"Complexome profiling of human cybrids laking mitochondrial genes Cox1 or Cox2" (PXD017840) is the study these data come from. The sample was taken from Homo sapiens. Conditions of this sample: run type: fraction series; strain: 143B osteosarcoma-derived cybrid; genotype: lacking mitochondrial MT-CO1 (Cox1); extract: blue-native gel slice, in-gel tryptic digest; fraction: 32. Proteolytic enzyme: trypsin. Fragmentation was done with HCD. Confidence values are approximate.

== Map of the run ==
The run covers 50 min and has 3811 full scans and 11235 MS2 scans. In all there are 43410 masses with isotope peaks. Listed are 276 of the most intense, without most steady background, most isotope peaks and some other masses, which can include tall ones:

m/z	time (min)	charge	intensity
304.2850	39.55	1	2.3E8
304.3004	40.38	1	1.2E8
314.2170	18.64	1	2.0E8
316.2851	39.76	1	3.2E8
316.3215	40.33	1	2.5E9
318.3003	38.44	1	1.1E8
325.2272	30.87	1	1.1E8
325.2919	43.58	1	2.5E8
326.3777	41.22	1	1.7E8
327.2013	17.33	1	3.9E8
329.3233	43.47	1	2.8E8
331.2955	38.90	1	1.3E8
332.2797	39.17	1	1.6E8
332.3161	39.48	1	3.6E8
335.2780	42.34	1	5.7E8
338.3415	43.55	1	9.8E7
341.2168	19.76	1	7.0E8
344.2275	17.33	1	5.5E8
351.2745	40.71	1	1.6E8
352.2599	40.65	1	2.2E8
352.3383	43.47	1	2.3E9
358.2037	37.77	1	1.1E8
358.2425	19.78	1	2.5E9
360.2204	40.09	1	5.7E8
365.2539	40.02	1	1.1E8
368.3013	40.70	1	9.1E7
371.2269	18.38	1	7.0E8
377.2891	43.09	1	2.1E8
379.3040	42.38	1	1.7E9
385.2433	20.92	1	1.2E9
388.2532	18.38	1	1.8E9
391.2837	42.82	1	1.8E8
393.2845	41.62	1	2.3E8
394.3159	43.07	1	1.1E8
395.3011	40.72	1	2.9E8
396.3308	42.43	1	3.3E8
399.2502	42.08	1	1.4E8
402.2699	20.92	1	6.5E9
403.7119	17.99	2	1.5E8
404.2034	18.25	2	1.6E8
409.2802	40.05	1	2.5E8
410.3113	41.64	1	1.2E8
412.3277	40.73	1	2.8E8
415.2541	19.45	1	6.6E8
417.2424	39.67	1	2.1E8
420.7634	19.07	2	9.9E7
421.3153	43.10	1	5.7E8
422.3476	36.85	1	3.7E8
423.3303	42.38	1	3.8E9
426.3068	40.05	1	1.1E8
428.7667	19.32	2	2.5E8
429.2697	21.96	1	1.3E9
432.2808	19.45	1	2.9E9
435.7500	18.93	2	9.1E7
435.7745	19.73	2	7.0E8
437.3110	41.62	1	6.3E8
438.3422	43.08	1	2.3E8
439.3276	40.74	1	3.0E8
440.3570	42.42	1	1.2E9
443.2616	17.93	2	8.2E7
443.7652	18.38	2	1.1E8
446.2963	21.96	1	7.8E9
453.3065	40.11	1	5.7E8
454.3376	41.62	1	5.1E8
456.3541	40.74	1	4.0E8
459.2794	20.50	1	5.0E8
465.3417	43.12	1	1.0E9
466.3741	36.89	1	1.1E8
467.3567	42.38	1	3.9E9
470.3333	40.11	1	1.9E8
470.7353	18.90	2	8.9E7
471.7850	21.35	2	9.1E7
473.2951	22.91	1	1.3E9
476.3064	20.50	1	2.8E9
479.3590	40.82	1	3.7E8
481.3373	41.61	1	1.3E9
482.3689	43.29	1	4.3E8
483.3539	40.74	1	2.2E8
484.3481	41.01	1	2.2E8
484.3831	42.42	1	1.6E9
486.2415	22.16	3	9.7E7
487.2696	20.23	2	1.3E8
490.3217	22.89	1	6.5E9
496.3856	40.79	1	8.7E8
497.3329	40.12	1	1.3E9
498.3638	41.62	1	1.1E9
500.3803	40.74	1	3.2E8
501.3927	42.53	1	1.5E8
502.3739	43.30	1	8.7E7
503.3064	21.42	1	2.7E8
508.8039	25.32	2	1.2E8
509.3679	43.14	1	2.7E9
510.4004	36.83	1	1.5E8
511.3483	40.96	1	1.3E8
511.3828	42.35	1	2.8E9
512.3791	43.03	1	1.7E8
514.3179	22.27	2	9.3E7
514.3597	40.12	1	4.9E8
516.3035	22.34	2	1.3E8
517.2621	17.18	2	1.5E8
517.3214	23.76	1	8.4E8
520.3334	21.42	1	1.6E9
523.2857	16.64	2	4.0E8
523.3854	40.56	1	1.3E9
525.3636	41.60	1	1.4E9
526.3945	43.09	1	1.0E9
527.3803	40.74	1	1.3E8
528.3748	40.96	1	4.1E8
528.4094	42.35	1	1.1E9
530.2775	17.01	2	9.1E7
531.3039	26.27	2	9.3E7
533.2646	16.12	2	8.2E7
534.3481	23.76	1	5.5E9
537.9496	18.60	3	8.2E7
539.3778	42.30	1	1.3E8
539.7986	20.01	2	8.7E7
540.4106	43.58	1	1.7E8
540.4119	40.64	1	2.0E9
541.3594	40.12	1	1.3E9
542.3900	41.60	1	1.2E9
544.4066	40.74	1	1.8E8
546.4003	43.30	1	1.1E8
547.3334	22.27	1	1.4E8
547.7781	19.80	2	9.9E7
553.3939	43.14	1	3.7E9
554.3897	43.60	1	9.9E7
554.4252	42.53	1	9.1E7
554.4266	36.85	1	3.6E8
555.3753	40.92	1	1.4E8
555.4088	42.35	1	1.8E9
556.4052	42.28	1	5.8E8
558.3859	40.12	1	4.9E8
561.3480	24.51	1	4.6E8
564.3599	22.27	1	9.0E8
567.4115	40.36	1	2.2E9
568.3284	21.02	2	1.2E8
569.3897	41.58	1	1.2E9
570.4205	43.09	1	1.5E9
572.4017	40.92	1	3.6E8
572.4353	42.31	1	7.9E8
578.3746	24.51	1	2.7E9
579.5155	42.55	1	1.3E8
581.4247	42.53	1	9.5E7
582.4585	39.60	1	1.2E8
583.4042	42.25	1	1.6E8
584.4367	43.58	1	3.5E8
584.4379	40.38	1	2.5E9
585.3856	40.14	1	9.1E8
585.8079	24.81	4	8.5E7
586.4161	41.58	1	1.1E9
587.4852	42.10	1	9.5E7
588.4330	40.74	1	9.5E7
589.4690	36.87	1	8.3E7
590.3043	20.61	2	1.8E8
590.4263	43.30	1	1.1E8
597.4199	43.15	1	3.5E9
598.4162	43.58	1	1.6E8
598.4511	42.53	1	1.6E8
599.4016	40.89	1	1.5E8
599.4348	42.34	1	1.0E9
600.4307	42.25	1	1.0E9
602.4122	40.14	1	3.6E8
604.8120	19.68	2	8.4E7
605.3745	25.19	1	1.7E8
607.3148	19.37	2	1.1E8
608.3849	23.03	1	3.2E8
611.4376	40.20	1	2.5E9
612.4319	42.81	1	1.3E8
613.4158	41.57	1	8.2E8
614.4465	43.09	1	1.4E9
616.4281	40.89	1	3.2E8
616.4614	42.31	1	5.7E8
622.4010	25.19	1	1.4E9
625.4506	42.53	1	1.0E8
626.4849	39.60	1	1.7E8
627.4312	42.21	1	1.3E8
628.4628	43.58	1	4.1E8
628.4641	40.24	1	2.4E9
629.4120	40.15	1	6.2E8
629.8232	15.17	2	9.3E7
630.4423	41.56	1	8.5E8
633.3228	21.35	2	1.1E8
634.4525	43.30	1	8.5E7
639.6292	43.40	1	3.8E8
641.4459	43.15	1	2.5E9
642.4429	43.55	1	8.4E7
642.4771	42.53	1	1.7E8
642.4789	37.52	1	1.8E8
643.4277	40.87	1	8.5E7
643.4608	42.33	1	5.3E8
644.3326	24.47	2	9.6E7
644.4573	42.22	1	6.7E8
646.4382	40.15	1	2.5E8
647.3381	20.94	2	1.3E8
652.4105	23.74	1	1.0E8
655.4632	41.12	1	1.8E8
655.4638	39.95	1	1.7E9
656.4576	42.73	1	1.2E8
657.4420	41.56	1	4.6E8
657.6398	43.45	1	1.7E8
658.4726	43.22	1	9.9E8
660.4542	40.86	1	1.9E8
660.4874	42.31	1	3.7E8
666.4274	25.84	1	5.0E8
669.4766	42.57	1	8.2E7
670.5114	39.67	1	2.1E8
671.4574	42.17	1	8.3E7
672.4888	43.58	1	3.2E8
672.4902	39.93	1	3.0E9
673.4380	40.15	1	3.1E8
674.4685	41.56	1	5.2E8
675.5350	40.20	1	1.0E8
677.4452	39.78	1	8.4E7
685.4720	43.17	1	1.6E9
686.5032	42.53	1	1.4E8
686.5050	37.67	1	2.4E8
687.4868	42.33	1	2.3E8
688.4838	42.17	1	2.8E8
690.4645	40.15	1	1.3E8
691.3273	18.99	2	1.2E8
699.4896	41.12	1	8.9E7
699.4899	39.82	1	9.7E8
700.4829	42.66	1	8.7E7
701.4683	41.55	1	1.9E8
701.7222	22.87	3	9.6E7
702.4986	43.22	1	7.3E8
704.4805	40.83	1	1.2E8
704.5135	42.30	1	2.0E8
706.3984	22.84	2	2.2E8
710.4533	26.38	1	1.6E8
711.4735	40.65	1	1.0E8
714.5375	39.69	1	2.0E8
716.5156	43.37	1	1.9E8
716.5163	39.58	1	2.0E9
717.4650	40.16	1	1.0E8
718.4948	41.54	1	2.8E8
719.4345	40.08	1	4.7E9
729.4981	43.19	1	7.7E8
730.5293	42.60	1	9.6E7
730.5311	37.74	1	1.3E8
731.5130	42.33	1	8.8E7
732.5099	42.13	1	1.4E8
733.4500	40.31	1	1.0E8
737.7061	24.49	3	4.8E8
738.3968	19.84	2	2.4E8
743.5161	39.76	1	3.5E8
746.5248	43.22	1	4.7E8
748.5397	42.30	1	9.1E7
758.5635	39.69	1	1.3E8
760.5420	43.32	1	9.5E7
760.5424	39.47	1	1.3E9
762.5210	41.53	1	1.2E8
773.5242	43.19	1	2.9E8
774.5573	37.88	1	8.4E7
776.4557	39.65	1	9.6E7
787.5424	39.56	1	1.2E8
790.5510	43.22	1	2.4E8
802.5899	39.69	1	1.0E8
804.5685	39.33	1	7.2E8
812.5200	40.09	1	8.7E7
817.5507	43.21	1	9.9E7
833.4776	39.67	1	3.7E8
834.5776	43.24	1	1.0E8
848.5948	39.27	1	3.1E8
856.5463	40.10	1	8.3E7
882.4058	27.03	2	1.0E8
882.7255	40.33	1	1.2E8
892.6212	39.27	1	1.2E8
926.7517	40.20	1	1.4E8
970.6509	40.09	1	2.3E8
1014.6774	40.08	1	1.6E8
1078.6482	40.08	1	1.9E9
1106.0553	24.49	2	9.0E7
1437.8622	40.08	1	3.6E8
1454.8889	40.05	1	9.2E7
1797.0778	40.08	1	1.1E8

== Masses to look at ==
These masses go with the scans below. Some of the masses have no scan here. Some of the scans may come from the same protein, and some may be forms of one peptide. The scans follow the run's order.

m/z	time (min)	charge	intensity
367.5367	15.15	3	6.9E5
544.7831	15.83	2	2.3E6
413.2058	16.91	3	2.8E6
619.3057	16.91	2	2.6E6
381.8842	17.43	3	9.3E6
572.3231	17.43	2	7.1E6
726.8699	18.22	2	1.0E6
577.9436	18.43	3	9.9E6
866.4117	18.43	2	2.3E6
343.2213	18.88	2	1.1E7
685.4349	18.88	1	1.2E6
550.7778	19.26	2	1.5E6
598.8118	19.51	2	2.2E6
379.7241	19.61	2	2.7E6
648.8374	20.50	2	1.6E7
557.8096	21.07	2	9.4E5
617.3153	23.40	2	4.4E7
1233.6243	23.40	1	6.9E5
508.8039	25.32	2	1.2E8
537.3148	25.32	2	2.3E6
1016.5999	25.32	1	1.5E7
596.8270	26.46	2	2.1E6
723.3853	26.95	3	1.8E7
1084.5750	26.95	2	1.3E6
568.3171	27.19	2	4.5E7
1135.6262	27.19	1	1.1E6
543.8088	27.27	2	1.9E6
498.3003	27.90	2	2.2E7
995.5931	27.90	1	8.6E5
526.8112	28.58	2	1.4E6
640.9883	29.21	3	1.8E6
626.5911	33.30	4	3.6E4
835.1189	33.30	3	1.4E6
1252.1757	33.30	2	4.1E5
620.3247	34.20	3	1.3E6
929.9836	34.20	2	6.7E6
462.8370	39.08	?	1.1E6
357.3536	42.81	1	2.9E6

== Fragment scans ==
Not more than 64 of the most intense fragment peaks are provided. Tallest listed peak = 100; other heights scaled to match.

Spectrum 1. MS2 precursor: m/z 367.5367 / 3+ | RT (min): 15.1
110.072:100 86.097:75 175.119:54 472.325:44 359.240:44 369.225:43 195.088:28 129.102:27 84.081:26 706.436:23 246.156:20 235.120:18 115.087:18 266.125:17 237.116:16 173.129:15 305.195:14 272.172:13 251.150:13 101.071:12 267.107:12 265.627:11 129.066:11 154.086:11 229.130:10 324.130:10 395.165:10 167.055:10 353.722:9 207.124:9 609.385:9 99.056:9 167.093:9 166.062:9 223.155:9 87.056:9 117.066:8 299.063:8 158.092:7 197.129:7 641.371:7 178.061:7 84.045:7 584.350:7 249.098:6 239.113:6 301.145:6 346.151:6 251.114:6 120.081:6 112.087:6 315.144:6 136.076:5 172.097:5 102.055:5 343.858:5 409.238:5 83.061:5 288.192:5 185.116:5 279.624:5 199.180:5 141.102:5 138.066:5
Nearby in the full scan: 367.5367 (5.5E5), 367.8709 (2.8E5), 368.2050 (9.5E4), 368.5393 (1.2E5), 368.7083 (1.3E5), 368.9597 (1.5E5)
Ion assignments:
84.045  imm. E-H2O
86.097  imm. L/I
101.071  a2
102.055  imm. E
110.072  imm. H
112.087  imm. R-NH3
129.066  b2
158.092  y1-NH3
167.093  internal-GH-CO
175.119  y1
195.088  internal-GH
207.124  internal-PH-CO
223.155  internal-HL-CO
229.130  y2-NH3
235.120  internal-PH
239.113  internal-HE-CO
246.156  y2
249.098  internal-HE-H2O
251.150  internal-HL
266.125  b3
267.107  internal-HE
305.195  y5^2
315.144  b6^2
324.130  internal-GHE
343.858  y9^3
353.722  y6^2
359.240  y3
395.165  b4
409.238  y7-H2O^2
472.325  y4
609.385  y5
706.436  y6
Sequences that fit:
1. AGHEPHLLAR | 99%

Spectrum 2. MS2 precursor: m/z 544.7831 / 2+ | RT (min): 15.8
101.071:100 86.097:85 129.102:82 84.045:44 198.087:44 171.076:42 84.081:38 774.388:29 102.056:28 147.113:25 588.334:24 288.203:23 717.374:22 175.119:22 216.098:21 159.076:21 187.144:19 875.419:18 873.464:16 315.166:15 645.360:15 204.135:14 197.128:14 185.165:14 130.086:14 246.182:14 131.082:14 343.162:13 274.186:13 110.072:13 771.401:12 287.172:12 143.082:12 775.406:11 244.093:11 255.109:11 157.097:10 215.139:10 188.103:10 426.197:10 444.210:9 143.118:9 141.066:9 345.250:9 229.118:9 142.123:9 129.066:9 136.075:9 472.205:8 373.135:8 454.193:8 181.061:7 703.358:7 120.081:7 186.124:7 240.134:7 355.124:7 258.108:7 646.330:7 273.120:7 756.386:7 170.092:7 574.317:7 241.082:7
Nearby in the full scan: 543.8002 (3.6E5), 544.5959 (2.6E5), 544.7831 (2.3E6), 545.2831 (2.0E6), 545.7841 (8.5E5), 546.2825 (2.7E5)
Ion assignments:
84.045  imm. E-H2O
84.081  imm. K-NH3
102.056  imm. E
129.102  y1-H2O
130.086  y1-NH3
131.082  a2
141.066  b2-H2O
147.113  y1
159.076  b2
188.103  a3
198.087  b3-H2O
216.098  b3
246.182  y2
258.108  internal-EGA
287.172  a4
315.166  b4
343.162  internal-AD(cam)V
345.250  y3
426.197  b5-H2O
444.210  b5
588.334  y5
645.360  y6
756.386  y7-H2O
873.464  y8
Sequences that fit:
1. ASGVEGAD(cam)VVK | 70%

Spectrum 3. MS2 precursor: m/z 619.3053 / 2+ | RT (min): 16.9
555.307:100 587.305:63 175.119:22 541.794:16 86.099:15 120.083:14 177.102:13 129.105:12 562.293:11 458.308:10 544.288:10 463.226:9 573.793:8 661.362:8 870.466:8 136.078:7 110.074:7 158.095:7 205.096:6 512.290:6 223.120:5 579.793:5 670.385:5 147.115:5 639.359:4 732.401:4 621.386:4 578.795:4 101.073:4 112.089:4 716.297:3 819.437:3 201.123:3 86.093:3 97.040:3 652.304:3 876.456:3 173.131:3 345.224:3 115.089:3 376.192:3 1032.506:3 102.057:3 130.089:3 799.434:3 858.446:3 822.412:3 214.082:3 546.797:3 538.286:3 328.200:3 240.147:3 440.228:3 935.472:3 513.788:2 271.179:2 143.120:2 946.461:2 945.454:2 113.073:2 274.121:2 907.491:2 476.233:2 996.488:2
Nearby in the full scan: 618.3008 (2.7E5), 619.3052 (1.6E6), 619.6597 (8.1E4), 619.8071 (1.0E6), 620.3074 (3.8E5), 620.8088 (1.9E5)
Ion assignments:
86.099  imm. L/I
158.095  y1-NH3
175.119  y1
240.147  b2-CH4SO
271.179  y2-NH3
328.200  y3-NH3
345.224  y3
440.228  b4-CH4SO
458.308  y4
587.305  prec-CH4SO^2
670.385  y6-CH4SO
799.434  y7-CH4SO
870.466  y8-CH4SO
Sequences that fit:
1. M(ox)RAEM(ox)ELGLR | 90%

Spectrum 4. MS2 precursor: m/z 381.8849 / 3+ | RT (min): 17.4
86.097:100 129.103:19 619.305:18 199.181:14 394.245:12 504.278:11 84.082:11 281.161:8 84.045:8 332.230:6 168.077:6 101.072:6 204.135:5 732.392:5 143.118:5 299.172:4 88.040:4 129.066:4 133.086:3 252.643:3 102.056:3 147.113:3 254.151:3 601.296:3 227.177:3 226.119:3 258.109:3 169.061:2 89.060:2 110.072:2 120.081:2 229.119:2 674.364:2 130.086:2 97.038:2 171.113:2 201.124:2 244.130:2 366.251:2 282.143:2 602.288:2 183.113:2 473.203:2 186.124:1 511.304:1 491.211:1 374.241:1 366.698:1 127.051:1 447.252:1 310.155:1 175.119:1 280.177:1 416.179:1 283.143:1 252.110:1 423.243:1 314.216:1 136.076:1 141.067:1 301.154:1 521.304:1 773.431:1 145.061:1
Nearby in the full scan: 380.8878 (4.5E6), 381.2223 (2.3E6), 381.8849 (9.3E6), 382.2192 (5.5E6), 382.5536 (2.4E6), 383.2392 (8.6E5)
Ion assignments:
84.045  imm. Q-NH3
84.082  imm. K-NH3
86.097  imm. L/I
88.040  imm. D
101.072  a1
129.103  y1-H2O
130.086  y1-NH3
143.118  internal-GI-CO
147.113  y1
168.077  b2-H2O
169.061  b2-NH3
171.113  internal-GI
186.124  y2-H2O
199.181  internal-IL-CO
201.124  internal-LD-CO
204.135  y2
227.177  internal-IL
229.119  internal-LD
244.130  y5-NH3^2
252.643  y5^2
281.161  b3-H2O
282.143  b3-NH3
299.172  b3
301.154  y6-H2O^2
310.155  y6^2
332.230  y3
366.698  y7^2
394.245  b4-H2O
416.179  internal-DGDK
423.243  y8^2
504.278  y5
601.296  y6-H2O
619.305  y6
732.392  y7
Sequences that fit:
1. QGILLDGDKGK | 99%

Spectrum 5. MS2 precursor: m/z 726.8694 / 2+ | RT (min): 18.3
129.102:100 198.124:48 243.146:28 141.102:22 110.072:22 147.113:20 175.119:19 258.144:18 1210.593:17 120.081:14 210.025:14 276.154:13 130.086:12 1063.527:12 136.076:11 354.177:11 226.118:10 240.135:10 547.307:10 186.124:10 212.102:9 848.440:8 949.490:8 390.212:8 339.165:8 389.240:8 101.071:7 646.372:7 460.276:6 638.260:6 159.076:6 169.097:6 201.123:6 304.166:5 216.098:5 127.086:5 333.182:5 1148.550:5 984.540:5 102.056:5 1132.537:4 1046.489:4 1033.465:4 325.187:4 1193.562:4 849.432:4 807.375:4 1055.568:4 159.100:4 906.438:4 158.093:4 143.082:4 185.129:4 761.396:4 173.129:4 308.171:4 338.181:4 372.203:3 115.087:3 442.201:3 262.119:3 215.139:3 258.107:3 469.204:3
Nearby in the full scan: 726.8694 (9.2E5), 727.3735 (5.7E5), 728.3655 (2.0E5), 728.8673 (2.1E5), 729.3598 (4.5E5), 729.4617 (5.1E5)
Ion assignments:
102.056  imm. E
120.081  imm. F
129.102  y1-H2O
130.086  y1-NH3
147.113  y1
226.118  b2-NH3
243.146  b2
258.144  y2-H2O
276.154  y2
372.203  b3-H2O
389.240  y3
390.212  b3
460.276  y4
547.307  y5
646.372  y6
761.396  y7
807.375  b7
848.440  y8
906.438  b8
949.490  y9
1046.489  b10-H2O
1063.527  y10
1193.562  y11-NH3
1210.593  y11
Sequences that fit:
1. (cam)-GKFNTSDVSAIEK | 60%
2. GK(cam)FNTSDVSAIEK | 10%

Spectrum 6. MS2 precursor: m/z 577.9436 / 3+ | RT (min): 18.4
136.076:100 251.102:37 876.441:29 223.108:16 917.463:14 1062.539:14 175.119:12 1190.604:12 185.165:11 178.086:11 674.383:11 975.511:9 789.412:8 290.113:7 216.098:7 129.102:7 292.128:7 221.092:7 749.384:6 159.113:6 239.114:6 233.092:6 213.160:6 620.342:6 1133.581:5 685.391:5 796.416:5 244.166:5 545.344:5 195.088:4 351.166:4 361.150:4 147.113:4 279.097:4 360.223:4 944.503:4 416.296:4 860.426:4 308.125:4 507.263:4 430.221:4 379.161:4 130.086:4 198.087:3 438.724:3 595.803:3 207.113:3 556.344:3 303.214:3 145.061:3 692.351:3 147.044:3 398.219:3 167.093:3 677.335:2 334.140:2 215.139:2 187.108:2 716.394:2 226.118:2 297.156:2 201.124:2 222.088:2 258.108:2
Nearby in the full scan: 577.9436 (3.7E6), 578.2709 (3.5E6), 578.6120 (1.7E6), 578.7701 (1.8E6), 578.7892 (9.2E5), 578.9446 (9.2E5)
Ion assignments:
136.076  imm. Y
145.061  internal-SG
159.113  internal-SV-CO
175.119  y1
187.108  internal-SV
198.087  internal-SGA-H2O
216.098  internal-SGA
221.092  internal-YG
223.108  a2
233.092  b2-H2O
251.102  b2
290.113  b3-H2O
292.128  internal-GAY
303.214  y2
308.125  b3
351.166  a4
361.150  b4-H2O
379.161  b4
416.296  y3
438.724  y7^2
545.344  y4
595.803  y11^2
674.383  y5
677.335  y12^2
789.412  y6
876.441  y7
975.511  y8
1062.539  y9
1133.581  y10
1190.604  y11
Sequences that fit:
1. YSGAYGASVSDEELKR | 99%

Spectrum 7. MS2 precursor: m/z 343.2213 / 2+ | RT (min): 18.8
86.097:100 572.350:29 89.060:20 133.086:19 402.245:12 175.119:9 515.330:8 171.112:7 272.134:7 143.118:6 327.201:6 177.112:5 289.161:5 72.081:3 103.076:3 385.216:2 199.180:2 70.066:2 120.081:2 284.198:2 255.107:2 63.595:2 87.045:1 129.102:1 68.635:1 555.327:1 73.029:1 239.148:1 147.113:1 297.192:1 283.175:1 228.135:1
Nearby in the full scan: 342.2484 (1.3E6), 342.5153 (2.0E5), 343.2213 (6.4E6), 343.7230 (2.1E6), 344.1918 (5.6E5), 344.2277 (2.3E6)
Ion assignments:
86.097  imm. L/I
143.118  a2
171.112  b2
175.119  y1
228.135  internal-GLG
284.198  b3
385.216  y4-NH3
402.245  y4
515.330  y5
555.327  y6-NH3
572.350  y6
Sequences that fit:
1. IGLGLGR | 90%

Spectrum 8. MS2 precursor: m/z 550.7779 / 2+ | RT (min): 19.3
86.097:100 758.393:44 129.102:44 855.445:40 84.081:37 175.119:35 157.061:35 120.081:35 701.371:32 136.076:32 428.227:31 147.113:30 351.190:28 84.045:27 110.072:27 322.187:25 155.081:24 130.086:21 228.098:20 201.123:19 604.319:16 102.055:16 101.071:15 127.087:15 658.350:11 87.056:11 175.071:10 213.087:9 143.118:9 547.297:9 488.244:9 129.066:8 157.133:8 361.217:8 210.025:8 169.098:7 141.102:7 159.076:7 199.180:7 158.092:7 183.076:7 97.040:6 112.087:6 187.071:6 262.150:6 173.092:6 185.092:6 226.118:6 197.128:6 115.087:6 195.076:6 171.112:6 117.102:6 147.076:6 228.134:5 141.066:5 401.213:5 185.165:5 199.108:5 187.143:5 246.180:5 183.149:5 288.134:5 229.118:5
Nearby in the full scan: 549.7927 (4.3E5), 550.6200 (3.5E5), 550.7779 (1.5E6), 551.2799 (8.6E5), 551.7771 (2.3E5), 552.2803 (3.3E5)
Ion assignments:
112.087  imm. R-NH3
147.076  a2
157.061  b2-H2O
158.092  y1-NH3
175.071  b2
175.119  y1
226.118  internal-APG
228.098  b3-H2O
262.150  y2
351.190  y6^2
361.217  y3
428.227  y8^2
547.297  y4
604.319  y5
701.371  y6
758.393  y7
855.445  y8
Sequences that fit:
1. SSAPGPGWVSR | 99%

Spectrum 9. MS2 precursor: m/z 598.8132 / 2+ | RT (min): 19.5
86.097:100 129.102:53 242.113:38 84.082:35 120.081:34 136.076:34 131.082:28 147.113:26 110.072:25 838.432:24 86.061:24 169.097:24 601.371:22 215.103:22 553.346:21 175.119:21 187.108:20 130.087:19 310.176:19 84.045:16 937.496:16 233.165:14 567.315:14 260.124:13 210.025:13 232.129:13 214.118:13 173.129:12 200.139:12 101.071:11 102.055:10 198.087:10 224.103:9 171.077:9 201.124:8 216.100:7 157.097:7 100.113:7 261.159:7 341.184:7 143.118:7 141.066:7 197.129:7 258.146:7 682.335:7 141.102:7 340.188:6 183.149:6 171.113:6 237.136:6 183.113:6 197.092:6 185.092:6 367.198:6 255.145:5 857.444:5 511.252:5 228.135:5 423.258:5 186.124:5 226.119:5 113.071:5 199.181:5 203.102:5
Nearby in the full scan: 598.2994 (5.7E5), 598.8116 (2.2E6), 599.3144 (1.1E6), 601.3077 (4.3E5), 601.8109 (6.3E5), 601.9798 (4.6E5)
Ion assignments: no ion series assigned
Sequences that fit: unknown

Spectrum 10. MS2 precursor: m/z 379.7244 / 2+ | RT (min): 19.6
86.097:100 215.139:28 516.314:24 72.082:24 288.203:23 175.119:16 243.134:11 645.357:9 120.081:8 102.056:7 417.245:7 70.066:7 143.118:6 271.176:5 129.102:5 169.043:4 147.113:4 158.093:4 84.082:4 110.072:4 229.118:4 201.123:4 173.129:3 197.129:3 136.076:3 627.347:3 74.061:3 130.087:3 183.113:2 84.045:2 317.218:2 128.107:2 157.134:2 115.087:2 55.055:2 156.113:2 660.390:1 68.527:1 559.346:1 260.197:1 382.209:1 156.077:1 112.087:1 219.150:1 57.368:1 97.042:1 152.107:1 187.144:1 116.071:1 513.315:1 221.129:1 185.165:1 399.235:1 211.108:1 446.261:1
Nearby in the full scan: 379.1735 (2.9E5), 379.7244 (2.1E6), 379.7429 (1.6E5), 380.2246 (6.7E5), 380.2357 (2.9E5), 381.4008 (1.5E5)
Ion assignments:
84.045  imm. E-H2O
84.082  imm. K-NH3
86.097  imm. L/I
102.056  imm. E
129.102  y1-H2O
130.087  y1-NH3
147.113  y1
215.139  a2
243.134  b2
260.197  y2
317.218  y3
516.314  y5
627.347  y6-H2O
645.357  y6
Sequences that fit:
1. LEQAGIK | 95%

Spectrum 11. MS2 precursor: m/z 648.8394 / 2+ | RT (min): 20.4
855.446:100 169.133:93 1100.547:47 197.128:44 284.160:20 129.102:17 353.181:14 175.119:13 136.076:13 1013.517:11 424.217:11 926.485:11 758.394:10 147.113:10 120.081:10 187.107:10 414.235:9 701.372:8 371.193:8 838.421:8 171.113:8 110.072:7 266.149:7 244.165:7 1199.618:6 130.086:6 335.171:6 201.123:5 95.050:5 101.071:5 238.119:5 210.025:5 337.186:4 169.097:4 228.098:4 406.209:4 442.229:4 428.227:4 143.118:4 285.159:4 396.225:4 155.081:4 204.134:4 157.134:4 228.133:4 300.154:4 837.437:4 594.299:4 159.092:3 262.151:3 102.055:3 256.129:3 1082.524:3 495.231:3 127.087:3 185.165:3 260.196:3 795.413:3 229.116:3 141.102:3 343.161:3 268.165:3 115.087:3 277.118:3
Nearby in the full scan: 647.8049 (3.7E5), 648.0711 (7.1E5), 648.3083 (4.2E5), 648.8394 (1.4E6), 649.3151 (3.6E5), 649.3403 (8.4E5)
Against scan 8, this peptide measures about 196.12 Da heavier. Recurring here: scan 8's y1, y2, y6, y7, y8 and y8^2. Moved by the same mass: that scan's b2 to 371.193 (b4 here).
Ion assignments:
127.087  internal-PG-CO
141.102  internal-AP-CO
155.081  internal-PG
159.092  imm. W
169.097  internal-AP
169.133  a2
175.119  y1
187.107  internal-VS
197.128  b2
238.119  internal-SAP-H2O
256.129  internal-SAP
262.151  y2
266.149  b3-H2O
284.160  b3
343.161  internal-SSAP
353.181  b4-H2O
371.193  b4
414.235  a5
424.217  b5-H2O
428.227  y8^2
442.229  b5
495.231  internal-PGPGW
594.299  internal-PGPGWV
701.372  y6
758.394  y7
837.437  y8-H2O
838.421  y8-NH3
855.446  y8
926.485  y9
1013.517  y10
1100.547  y11
1199.618  y12
Sequences that fit:
1. PVSSAPGPGWVSR | 99%

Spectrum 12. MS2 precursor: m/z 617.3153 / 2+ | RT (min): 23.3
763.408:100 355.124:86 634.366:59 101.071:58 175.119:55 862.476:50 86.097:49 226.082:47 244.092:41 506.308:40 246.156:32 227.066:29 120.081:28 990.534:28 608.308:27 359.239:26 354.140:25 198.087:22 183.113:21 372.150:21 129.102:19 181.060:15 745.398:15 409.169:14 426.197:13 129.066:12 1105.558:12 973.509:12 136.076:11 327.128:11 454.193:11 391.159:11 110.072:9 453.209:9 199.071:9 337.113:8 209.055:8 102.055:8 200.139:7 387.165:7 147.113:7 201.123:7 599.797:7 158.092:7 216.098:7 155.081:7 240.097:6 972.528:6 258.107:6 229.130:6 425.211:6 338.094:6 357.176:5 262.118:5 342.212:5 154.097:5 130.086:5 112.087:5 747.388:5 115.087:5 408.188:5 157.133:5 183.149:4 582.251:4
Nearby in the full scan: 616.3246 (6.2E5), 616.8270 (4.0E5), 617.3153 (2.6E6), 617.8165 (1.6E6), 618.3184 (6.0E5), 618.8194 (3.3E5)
Ion assignments:
86.097  imm. L/I
101.071  a1
102.055  imm. E
112.087  imm. R-NH3
120.081  imm. F
158.092  y1-NH3
175.119  y1
216.098  a2
226.082  b2-H2O
227.066  b2-NH3
229.130  y2-NH3
240.097  internal-EQ-H2O
244.092  b2
246.156  y2
258.107  internal-EQ
342.212  y3-NH3
354.140  b3-H2O
355.124  b3-NH3
357.176  internal-QVE
359.239  y3
372.150  b3
453.209  b4-H2O
454.193  b4-NH3
506.308  y4
582.251  b5-H2O
608.308  prec-H2O^2
634.366  y5
745.398  y6-H2O
763.408  y6
862.476  y7
972.528  y8-H2O
973.509  y8-NH3
990.534  y8
1105.558  y9
Sequences that fit:
1. QDQVEQFLAR | 99%

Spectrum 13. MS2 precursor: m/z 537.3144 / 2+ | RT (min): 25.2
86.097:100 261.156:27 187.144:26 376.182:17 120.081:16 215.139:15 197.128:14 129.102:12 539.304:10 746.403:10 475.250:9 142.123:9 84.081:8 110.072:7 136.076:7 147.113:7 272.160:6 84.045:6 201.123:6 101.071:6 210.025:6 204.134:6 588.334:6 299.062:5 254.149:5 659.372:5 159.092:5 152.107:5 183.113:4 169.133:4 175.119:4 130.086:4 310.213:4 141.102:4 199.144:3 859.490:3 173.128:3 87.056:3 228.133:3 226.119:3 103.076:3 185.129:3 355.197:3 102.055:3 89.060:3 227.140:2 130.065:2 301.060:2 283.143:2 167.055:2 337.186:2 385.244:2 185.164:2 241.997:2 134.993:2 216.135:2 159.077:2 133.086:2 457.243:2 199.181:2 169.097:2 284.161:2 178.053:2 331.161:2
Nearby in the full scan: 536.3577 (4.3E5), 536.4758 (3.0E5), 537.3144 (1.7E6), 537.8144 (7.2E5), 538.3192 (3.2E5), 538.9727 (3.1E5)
Ion assignments:
84.081  imm. K-NH3
86.097  imm. L/I
129.102  y1-H2O
130.086  y1-NH3
147.113  y1
159.077  internal-SA
173.128  internal-LS-CO
183.113  internal-LS-H2O
185.129  internal-AL
187.144  a2
197.128  b2-H2O
201.123  internal-LS
204.134  y2
215.139  b2
254.149  internal-LSA-H2O
272.160  internal-LSA
310.213  b3-H2O
376.182  y3
385.244  internal-LSAL
457.243  y4-H2O
475.250  y4
588.334  y5
659.372  y6
746.403  y7
859.490  y8
Sequences that fit:
1. LTLSALVD(cam)GK | 70%

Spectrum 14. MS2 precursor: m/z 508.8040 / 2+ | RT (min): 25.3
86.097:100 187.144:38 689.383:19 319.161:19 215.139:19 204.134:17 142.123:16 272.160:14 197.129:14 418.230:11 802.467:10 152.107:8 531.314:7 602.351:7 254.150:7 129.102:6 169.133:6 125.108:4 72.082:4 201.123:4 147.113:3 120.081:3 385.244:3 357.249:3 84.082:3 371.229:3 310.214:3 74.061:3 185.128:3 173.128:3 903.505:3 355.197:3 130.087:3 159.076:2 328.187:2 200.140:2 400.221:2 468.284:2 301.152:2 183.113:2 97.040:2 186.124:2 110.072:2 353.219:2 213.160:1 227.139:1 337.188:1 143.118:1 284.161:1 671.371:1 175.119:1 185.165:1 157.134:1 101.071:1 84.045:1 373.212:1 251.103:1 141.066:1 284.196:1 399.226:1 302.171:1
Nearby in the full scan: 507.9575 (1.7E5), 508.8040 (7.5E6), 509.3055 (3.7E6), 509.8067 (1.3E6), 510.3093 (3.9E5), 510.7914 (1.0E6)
Ion assignments:
72.082  imm. V
74.061  imm. T
84.082  imm. K-NH3
86.097  imm. L/I
129.102  y1-H2O
130.087  y1-NH3
141.066  internal-SA-H2O
147.113  y1
157.134  internal-AL-CO
159.076  internal-SA
173.128  internal-LS-CO
183.113  internal-LS-H2O
185.128  internal-AL
185.165  internal-LV-CO
186.124  y2-H2O
187.144  a2
197.129  b2-H2O
201.123  internal-LS
204.134  y2
213.160  internal-LV
215.139  b2
254.150  internal-LSA-H2O
272.160  internal-LSA
284.161  internal-TLS-H2O
284.196  internal-ALV
301.152  y3-H2O
302.171  internal-TLS
310.214  b3-H2O
319.161  y3
328.187  internal-LVD
371.229  internal-SALV
385.244  internal-LSAL
399.226  internal-ALVD
400.221  y4-H2O
418.230  y4
468.284  b5-H2O
531.314  y5
602.351  y6
671.371  y7-H2O
689.383  y7
802.467  y8
Sequences that fit:
1. LTLSALVDGK | 99%

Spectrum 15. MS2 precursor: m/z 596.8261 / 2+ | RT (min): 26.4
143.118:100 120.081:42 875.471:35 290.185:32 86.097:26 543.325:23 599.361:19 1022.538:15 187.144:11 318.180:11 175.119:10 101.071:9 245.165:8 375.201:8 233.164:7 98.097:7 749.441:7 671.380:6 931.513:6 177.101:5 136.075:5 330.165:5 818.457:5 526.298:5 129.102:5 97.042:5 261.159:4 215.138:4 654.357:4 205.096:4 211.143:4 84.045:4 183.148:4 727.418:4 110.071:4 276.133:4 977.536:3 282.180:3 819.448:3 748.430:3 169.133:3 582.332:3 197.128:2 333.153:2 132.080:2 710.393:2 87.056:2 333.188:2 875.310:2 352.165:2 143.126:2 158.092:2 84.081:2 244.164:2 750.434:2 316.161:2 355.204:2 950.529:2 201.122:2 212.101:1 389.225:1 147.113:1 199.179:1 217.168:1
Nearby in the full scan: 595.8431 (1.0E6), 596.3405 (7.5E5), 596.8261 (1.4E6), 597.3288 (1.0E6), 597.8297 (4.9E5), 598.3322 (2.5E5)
Ion assignments:
84.045  imm. Q-NH3
86.097  imm. L/I
101.071  imm. Q
120.081  imm. F
143.118  a1
158.092  y1-NH3
175.119  y1
177.101  internal-FG-CO
183.148  internal-PL-CO
205.096  internal-FG
211.143  internal-PL
276.133  internal-FQ
282.180  internal-PLA
290.185  a2
316.161  y3-NH3
318.180  b2
333.153  internal-GFQ
333.188  y3
352.165  internal-FGF
375.201  b3
526.298  y5-NH3
543.325  y5
654.357  y6-NH3
671.380  y6
818.457  y7
875.471  y8
931.513  b8
1022.538  y9
Sequences that fit:
1. (cam)-LFGFQPLASR | 85%

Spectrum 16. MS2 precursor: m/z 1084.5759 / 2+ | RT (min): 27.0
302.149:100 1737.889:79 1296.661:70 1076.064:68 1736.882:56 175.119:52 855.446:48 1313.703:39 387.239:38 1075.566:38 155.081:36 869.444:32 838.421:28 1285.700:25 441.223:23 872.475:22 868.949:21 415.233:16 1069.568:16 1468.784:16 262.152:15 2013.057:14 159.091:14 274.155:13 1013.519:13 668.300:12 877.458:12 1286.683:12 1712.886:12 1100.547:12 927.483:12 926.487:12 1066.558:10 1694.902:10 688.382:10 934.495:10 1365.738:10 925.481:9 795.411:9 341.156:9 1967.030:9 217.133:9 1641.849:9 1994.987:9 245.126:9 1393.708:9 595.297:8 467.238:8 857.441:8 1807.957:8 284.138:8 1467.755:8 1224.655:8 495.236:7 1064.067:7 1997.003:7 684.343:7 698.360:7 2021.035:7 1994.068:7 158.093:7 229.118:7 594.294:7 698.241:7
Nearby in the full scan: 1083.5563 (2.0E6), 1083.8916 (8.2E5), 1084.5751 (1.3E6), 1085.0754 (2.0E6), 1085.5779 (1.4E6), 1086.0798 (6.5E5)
Relative to scan 11, the neutral mass is about 871.47 Da heavier. Shared peaks include that scan's y1, y2, y8, y9, y10 and y11. Moved by the same mass: that scan's b5 to 1313.703 (b13 here).
Ion assignments:
155.081  b2
158.093  y1-NH3
159.091  imm. W
175.119  y1
245.126  y2-NH3
262.152  y2
274.155  a3
284.138  b3-H2O
302.149  b3
387.239  a4
415.233  b4
495.236  internal-PGPGW
684.343  y6-NH3
698.360  b7-H2O
838.421  y8-NH3
855.446  y8
868.949  y17-NH3^2
869.444  y17-NH3^2 13C
872.475  b8
877.458  y17^2
925.481  y18-NH3^2
926.487  y9
927.483  y9 13C
1013.519  y10
1075.566  prec-H2O^2
1076.064  prec-NH3^2
1100.547  y11
1224.655  b12-H2O
1285.700  a13
1296.661  y13
1313.703  b13
1393.708  b14-NH3
1467.755  b15
1736.882  y17-NH3
1737.889  y17-NH3 13C
1807.957  b18
1997.003  y19-NH3
Sequences that fit:
1. GPFLPGFRPVSSAPGPGWVSR | 99%

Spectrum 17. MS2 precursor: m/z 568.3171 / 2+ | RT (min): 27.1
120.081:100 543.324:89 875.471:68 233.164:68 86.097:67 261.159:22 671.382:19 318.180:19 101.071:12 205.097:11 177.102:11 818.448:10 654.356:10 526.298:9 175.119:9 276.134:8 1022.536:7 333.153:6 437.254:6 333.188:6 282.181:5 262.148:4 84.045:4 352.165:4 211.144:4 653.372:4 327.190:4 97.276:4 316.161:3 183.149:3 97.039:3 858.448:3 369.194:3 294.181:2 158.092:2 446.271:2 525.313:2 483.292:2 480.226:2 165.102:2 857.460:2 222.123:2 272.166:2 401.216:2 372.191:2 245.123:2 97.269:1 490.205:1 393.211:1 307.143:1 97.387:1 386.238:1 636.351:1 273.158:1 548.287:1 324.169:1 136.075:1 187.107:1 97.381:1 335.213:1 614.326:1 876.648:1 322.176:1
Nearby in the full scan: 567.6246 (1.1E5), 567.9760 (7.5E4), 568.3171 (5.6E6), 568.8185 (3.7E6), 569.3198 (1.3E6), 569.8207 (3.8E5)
Compared with scan 15, this peptide measures about 57.02 Da lighter. The peaks in common include that scan's y1, y3, y5, y6, y7, y8 and y9. Moved by the same mass: that scan's b2 to 261.159, b3 to 318.180.
Ion assignments:
84.045  imm. Q-NH3
86.097  imm. L/I
101.071  imm. Q
120.081  imm. F
158.092  y1-NH3
175.119  y1
177.102  internal-FG-CO
183.149  internal-PL-CO
205.097  internal-FG
211.144  internal-PL
233.164  a2
245.123  y2-NH3
261.159  b2
262.148  y2
272.166  y5^2
276.134  internal-FQ
282.181  internal-PLA
316.161  y3-NH3
318.180  b3
327.190  y6-H2O^2
333.153  internal-GFQ
333.188  y3
352.165  internal-FGF
401.216  y7-NH3^2
446.271  y4
480.226  internal-FGFQ
525.313  y5-H2O
526.298  y5-NH3
543.324  y5
653.372  y6-H2O
654.356  y6-NH3
671.382  y6
818.448  y7
857.460  b8-NH3
858.448  y8-NH3
875.471  y8
1022.536  y9
Sequences that fit:
1. LFGFQPLASR | 99%

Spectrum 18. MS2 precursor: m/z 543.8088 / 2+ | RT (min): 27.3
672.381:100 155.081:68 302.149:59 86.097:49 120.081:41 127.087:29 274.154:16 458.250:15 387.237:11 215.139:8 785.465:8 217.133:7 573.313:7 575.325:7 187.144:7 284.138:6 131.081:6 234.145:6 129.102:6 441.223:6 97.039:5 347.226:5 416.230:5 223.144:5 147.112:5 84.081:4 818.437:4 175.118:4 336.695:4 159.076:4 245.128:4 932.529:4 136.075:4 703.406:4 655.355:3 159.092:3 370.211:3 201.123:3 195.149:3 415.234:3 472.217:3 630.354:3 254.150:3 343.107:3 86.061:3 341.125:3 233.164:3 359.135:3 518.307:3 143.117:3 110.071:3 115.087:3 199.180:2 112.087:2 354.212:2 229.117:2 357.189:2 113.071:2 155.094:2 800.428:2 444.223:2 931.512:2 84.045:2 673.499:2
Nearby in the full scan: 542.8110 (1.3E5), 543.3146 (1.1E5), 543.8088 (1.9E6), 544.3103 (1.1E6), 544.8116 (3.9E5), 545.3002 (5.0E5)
Relative to scan 16, the neutral mass is about 1081.53 Da lighter. The peaks in common include that scan's b2, b3 and b4. Shifted by that mass, divided by the ion's charge: scan 16's y17^2 to 336.695 (y6^2 here).
Ion assignments:
86.097  imm. L/I
112.087  imm. R-NH3
120.081  imm. F
127.087  a2
155.081  b2
215.139  y2
217.133  internal-PF-CO
245.128  internal-PF
274.154  a3
284.138  b3-H2O
302.149  b3
336.695  y6^2
354.212  y3-NH3
387.237  a4
415.234  b4
458.250  internal-PGFR
518.307  y4
575.325  y5
655.355  y6-NH3
672.381  y6
785.465  y7
932.529  y8
Sequences that fit:
1. GPFLPGFRPV | 99%

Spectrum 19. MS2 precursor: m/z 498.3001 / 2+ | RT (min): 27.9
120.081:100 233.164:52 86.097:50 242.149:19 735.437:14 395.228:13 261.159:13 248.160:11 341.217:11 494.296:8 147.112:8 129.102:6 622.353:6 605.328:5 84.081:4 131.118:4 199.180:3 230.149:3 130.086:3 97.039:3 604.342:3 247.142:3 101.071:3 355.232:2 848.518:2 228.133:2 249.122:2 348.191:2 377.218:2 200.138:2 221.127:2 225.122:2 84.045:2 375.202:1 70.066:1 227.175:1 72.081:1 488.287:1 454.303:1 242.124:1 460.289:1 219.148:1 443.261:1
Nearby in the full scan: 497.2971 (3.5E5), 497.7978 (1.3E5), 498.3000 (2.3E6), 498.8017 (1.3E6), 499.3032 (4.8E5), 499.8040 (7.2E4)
Ion assignments:
72.081  imm. V
84.045  imm. Q-NH3
84.081  imm. K-NH3
86.097  imm. L/I
101.071  imm. Q
120.081  imm. F
129.102  y1-H2O
130.086  y1-NH3
147.112  y1
199.180  internal-LL-CO
200.138  internal-QV-CO
219.148  internal-VF-CO
221.127  internal-FT-CO
227.175  internal-LL
228.133  internal-QV
230.149  y2-H2O
233.164  a2
242.149  internal-LQ
247.142  internal-VF
248.160  y2
249.122  internal-FT
261.159  b2
341.217  internal-LQV
348.191  internal-VFT
355.232  internal-LLQ
375.202  internal-QVF
377.218  y3-H2O
395.228  y3
454.303  internal-LLQV
488.287  internal-LQVF
494.296  y4
604.342  y5-H2O
605.328  y5-NH3
622.353  y5
735.437  y6
848.518  y7
Sequences that fit:
1. FLLQVFTK | 99%

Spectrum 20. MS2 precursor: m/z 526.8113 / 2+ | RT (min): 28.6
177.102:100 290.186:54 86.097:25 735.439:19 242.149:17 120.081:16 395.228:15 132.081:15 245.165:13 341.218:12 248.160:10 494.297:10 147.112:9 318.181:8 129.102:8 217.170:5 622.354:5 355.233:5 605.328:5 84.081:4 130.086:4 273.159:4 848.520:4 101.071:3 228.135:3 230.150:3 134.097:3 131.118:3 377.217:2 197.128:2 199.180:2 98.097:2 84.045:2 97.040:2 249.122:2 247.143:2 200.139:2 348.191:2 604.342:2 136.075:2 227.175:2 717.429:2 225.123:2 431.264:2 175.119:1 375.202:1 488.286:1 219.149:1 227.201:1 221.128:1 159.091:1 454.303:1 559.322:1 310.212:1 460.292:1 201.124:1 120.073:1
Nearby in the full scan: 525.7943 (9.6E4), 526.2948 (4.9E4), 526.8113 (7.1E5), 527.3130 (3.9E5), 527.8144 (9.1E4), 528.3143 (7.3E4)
Relative to scan 19, this peptide measures about 57.02 Da heavier. The peaks in common include that scan's y1, y2, y3, y4, y5, y6 and y7. Moved by the same mass: that scan's b2 to 318.181.
Ion assignments:
84.045  imm. Q-NH3
84.081  imm. K-NH3
86.097  imm. L/I
101.071  imm. Q
120.081  imm. F
129.102  y1-H2O
130.086  y1-NH3
147.112  y1
177.102  a1
199.180  internal-LL-CO
200.139  internal-QV-CO
219.149  internal-VF-CO
221.128  internal-FT-CO
227.175  internal-LL
228.135  internal-QV
230.150  y2-H2O
242.149  internal-LQ
247.143  internal-VF
248.160  y2
249.122  internal-FT
290.186  a2
318.181  b2
341.218  internal-LQV
348.191  internal-VFT
355.233  internal-LLQ
375.202  internal-QVF
377.217  y3-H2O
395.228  y3
431.264  b3
454.303  internal-LLQV
488.286  internal-LQVF
494.297  y4
559.322  b4
604.342  y5-H2O
605.328  y5-NH3
622.354  y5
717.429  y6-H2O
735.439  y6
848.520  y7
Sequences that fit:
1. (cam)-FLLQVFTK | 90%

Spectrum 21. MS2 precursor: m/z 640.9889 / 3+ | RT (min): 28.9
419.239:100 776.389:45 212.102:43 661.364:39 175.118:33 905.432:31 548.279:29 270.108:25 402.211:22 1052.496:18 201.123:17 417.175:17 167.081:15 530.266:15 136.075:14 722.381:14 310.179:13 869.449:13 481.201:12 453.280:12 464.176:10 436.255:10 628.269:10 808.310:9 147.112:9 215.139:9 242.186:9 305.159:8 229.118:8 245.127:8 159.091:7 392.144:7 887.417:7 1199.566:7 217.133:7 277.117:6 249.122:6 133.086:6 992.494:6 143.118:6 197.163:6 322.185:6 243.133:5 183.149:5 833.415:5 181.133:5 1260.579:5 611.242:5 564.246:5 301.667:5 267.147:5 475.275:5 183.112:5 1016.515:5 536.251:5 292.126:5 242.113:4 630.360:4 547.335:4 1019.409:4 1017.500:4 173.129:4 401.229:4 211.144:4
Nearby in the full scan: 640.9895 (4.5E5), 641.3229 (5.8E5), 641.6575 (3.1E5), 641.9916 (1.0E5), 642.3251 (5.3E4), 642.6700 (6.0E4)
Ion assignments:
175.118  y1
183.149  internal-IP-CO
201.123  internal-DL-CO
211.144  internal-IP
212.102  internal-PN
215.139  internal-LE-CO
217.133  internal-PF-CO
229.118  internal-DL
242.113  internal-PD(cam)-CO
242.186  b2
243.133  internal-LE
245.127  internal-PF
249.122  internal-FE-CO
270.108  internal-PD(cam)
277.117  internal-FE
305.159  y2-NH3
322.185  y2
392.144  internal-FED
401.229  y3-H2O
402.211  y3-NH3
417.175  internal-PD(cam)F
419.239  y3
436.255  b4-NH3
453.280  b4
481.201  internal-PNPD(cam)
530.266  y4-H2O
548.279  y4
564.246  internal-PD(cam)FF
628.269  internal-PNPD(cam)F
661.364  y5
722.381  b6
776.389  y6
808.310  internal-PD(cam)FFED
869.449  b7
887.417  y7-H2O
905.432  y7
1016.515  b8
1052.496  y8
1199.566  y9
1260.579  b10
Sequences that fit:
1. KIPNPD(cam)FFEDLEPFR | 75%

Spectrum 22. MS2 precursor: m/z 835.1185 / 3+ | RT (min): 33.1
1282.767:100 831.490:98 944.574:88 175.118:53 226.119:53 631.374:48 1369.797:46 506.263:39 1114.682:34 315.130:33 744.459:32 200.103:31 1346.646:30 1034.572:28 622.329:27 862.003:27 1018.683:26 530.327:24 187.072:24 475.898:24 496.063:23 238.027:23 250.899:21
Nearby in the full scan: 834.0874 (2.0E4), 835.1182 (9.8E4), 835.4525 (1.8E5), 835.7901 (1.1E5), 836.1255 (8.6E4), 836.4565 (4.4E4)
Ion assignments:
175.118  y1
187.072  b2
200.103  internal-AQ
226.119  internal-PAG
315.130  b3
530.327  y4
631.374  y5
744.459  y6
831.490  y7
944.574  y8
1114.682  y10
1282.767  y12
1369.797  y13
Sequences that fit:
1. DAQGAATYAVVSSPAGILSLTLLER | 90%

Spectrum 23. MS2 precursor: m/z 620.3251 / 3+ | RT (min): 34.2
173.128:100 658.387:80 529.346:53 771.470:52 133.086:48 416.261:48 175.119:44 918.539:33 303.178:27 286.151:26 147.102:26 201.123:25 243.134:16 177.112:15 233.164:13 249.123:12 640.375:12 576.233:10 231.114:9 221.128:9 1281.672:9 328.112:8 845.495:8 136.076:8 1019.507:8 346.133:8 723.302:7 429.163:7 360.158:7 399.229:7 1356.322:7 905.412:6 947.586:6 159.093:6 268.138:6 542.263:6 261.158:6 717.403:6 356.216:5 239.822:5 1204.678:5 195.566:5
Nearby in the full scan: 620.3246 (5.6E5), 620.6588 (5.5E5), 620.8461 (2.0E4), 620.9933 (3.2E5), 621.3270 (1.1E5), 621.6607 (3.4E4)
Ion assignments:
173.128  a2
175.119  y1
201.123  b2
221.128  internal-FT-CO
231.114  internal-FT-H2O
233.164  internal-LF-CO
243.134  internal-LE
249.123  internal-FT
261.158  internal-LF
286.151  y2-NH3
303.178  y2
356.216  internal-LEL
416.261  y3
529.346  y4
640.375  y5-H2O
658.387  y5
771.470  y6
918.539  y7
1281.672  y10
Sequences that fit:
1. SLFTEDTFFLELIQR | 99%

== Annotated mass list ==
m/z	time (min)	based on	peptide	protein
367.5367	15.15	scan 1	AGHEPHLLAR	HPDL
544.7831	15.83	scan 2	ASGVEGAD(cam)VVK (uncertain)	HK1, if the peptide is right
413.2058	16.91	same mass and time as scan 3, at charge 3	M(ox)RAEM(ox)ELGLR	HK1
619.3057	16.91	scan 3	M(ox)RAEM(ox)ELGLR	HK1
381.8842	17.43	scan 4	QGILLDGDKGK	HPDL
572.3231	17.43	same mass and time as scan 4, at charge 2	QGILLDGDKGK	HPDL
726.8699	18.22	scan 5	(cam)-GKFNTSDVSAIEK (uncertain)	HK1, if the peptide is right
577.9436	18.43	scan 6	YSGAYGASVSDEELKR	CHCHD3
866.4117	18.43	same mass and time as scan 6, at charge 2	YSGAYGASVSDEELKR	CHCHD3
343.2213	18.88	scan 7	IGLGLGR	TCIRG1
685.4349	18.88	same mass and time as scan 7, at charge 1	IGLGLGR	TCIRG1
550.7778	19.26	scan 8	SSAPGPGWVSR	HPDL
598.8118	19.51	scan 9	unknown	-
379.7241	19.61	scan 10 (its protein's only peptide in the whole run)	LEQAGIK	LIMCH1 (rests on one peptide)
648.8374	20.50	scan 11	PVSSAPGPGWVSR	HPDL
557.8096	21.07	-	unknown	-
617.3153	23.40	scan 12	QDQVEQFLAR	HPDL
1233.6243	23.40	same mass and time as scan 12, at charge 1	QDQVEQFLAR	HPDL
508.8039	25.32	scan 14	LTLSALVDGK	VDAC2
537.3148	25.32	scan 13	LTLSALVD(cam)GK (uncertain)	VDAC2, if the peptide is right
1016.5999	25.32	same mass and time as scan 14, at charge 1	LTLSALVDGK	VDAC2
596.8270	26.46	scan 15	(cam)-LFGFQPLASR	HPDL
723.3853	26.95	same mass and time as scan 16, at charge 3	GPFLPGFRPVSSAPGPGWVSR	HPDL
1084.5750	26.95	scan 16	GPFLPGFRPVSSAPGPGWVSR	HPDL
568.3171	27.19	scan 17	LFGFQPLASR	HPDL
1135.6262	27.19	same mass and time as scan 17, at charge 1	LFGFQPLASR	HPDL
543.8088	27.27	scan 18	GPFLPGFRPV	HPDL
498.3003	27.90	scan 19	FLLQVFTK	HPDL
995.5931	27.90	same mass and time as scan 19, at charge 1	FLLQVFTK	HPDL
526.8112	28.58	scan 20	(cam)-FLLQVFTK	HPDL
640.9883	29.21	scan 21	KIPNPD(cam)FFEDLEPFR (uncertain)	CANX, if the peptide is right
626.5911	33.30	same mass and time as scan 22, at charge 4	DAQGAATYAVVSSPAGILSLTLLER	HPDL
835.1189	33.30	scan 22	DAQGAATYAVVSSPAGILSLTLLER	HPDL
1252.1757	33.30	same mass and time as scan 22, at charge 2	DAQGAATYAVVSSPAGILSLTLLER	HPDL
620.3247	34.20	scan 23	SLFTEDTFFLELIQR	HPDL
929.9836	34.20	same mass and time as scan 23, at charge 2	SLFTEDTFFLELIQR	HPDL
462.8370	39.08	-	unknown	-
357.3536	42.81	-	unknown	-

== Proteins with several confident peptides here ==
- Scans 1, 4, 8, 11, 12, 15, 16, 17, 18, 19, 20, 22 and 23: 11 peptides of 4-hydroxyphenylpyruvate dioxygenase-like protein (HPDL, Q96IR7). These scans cover residues 28-37, 111-135, 140-160, 241-250 and 300-343 of its 371 residues.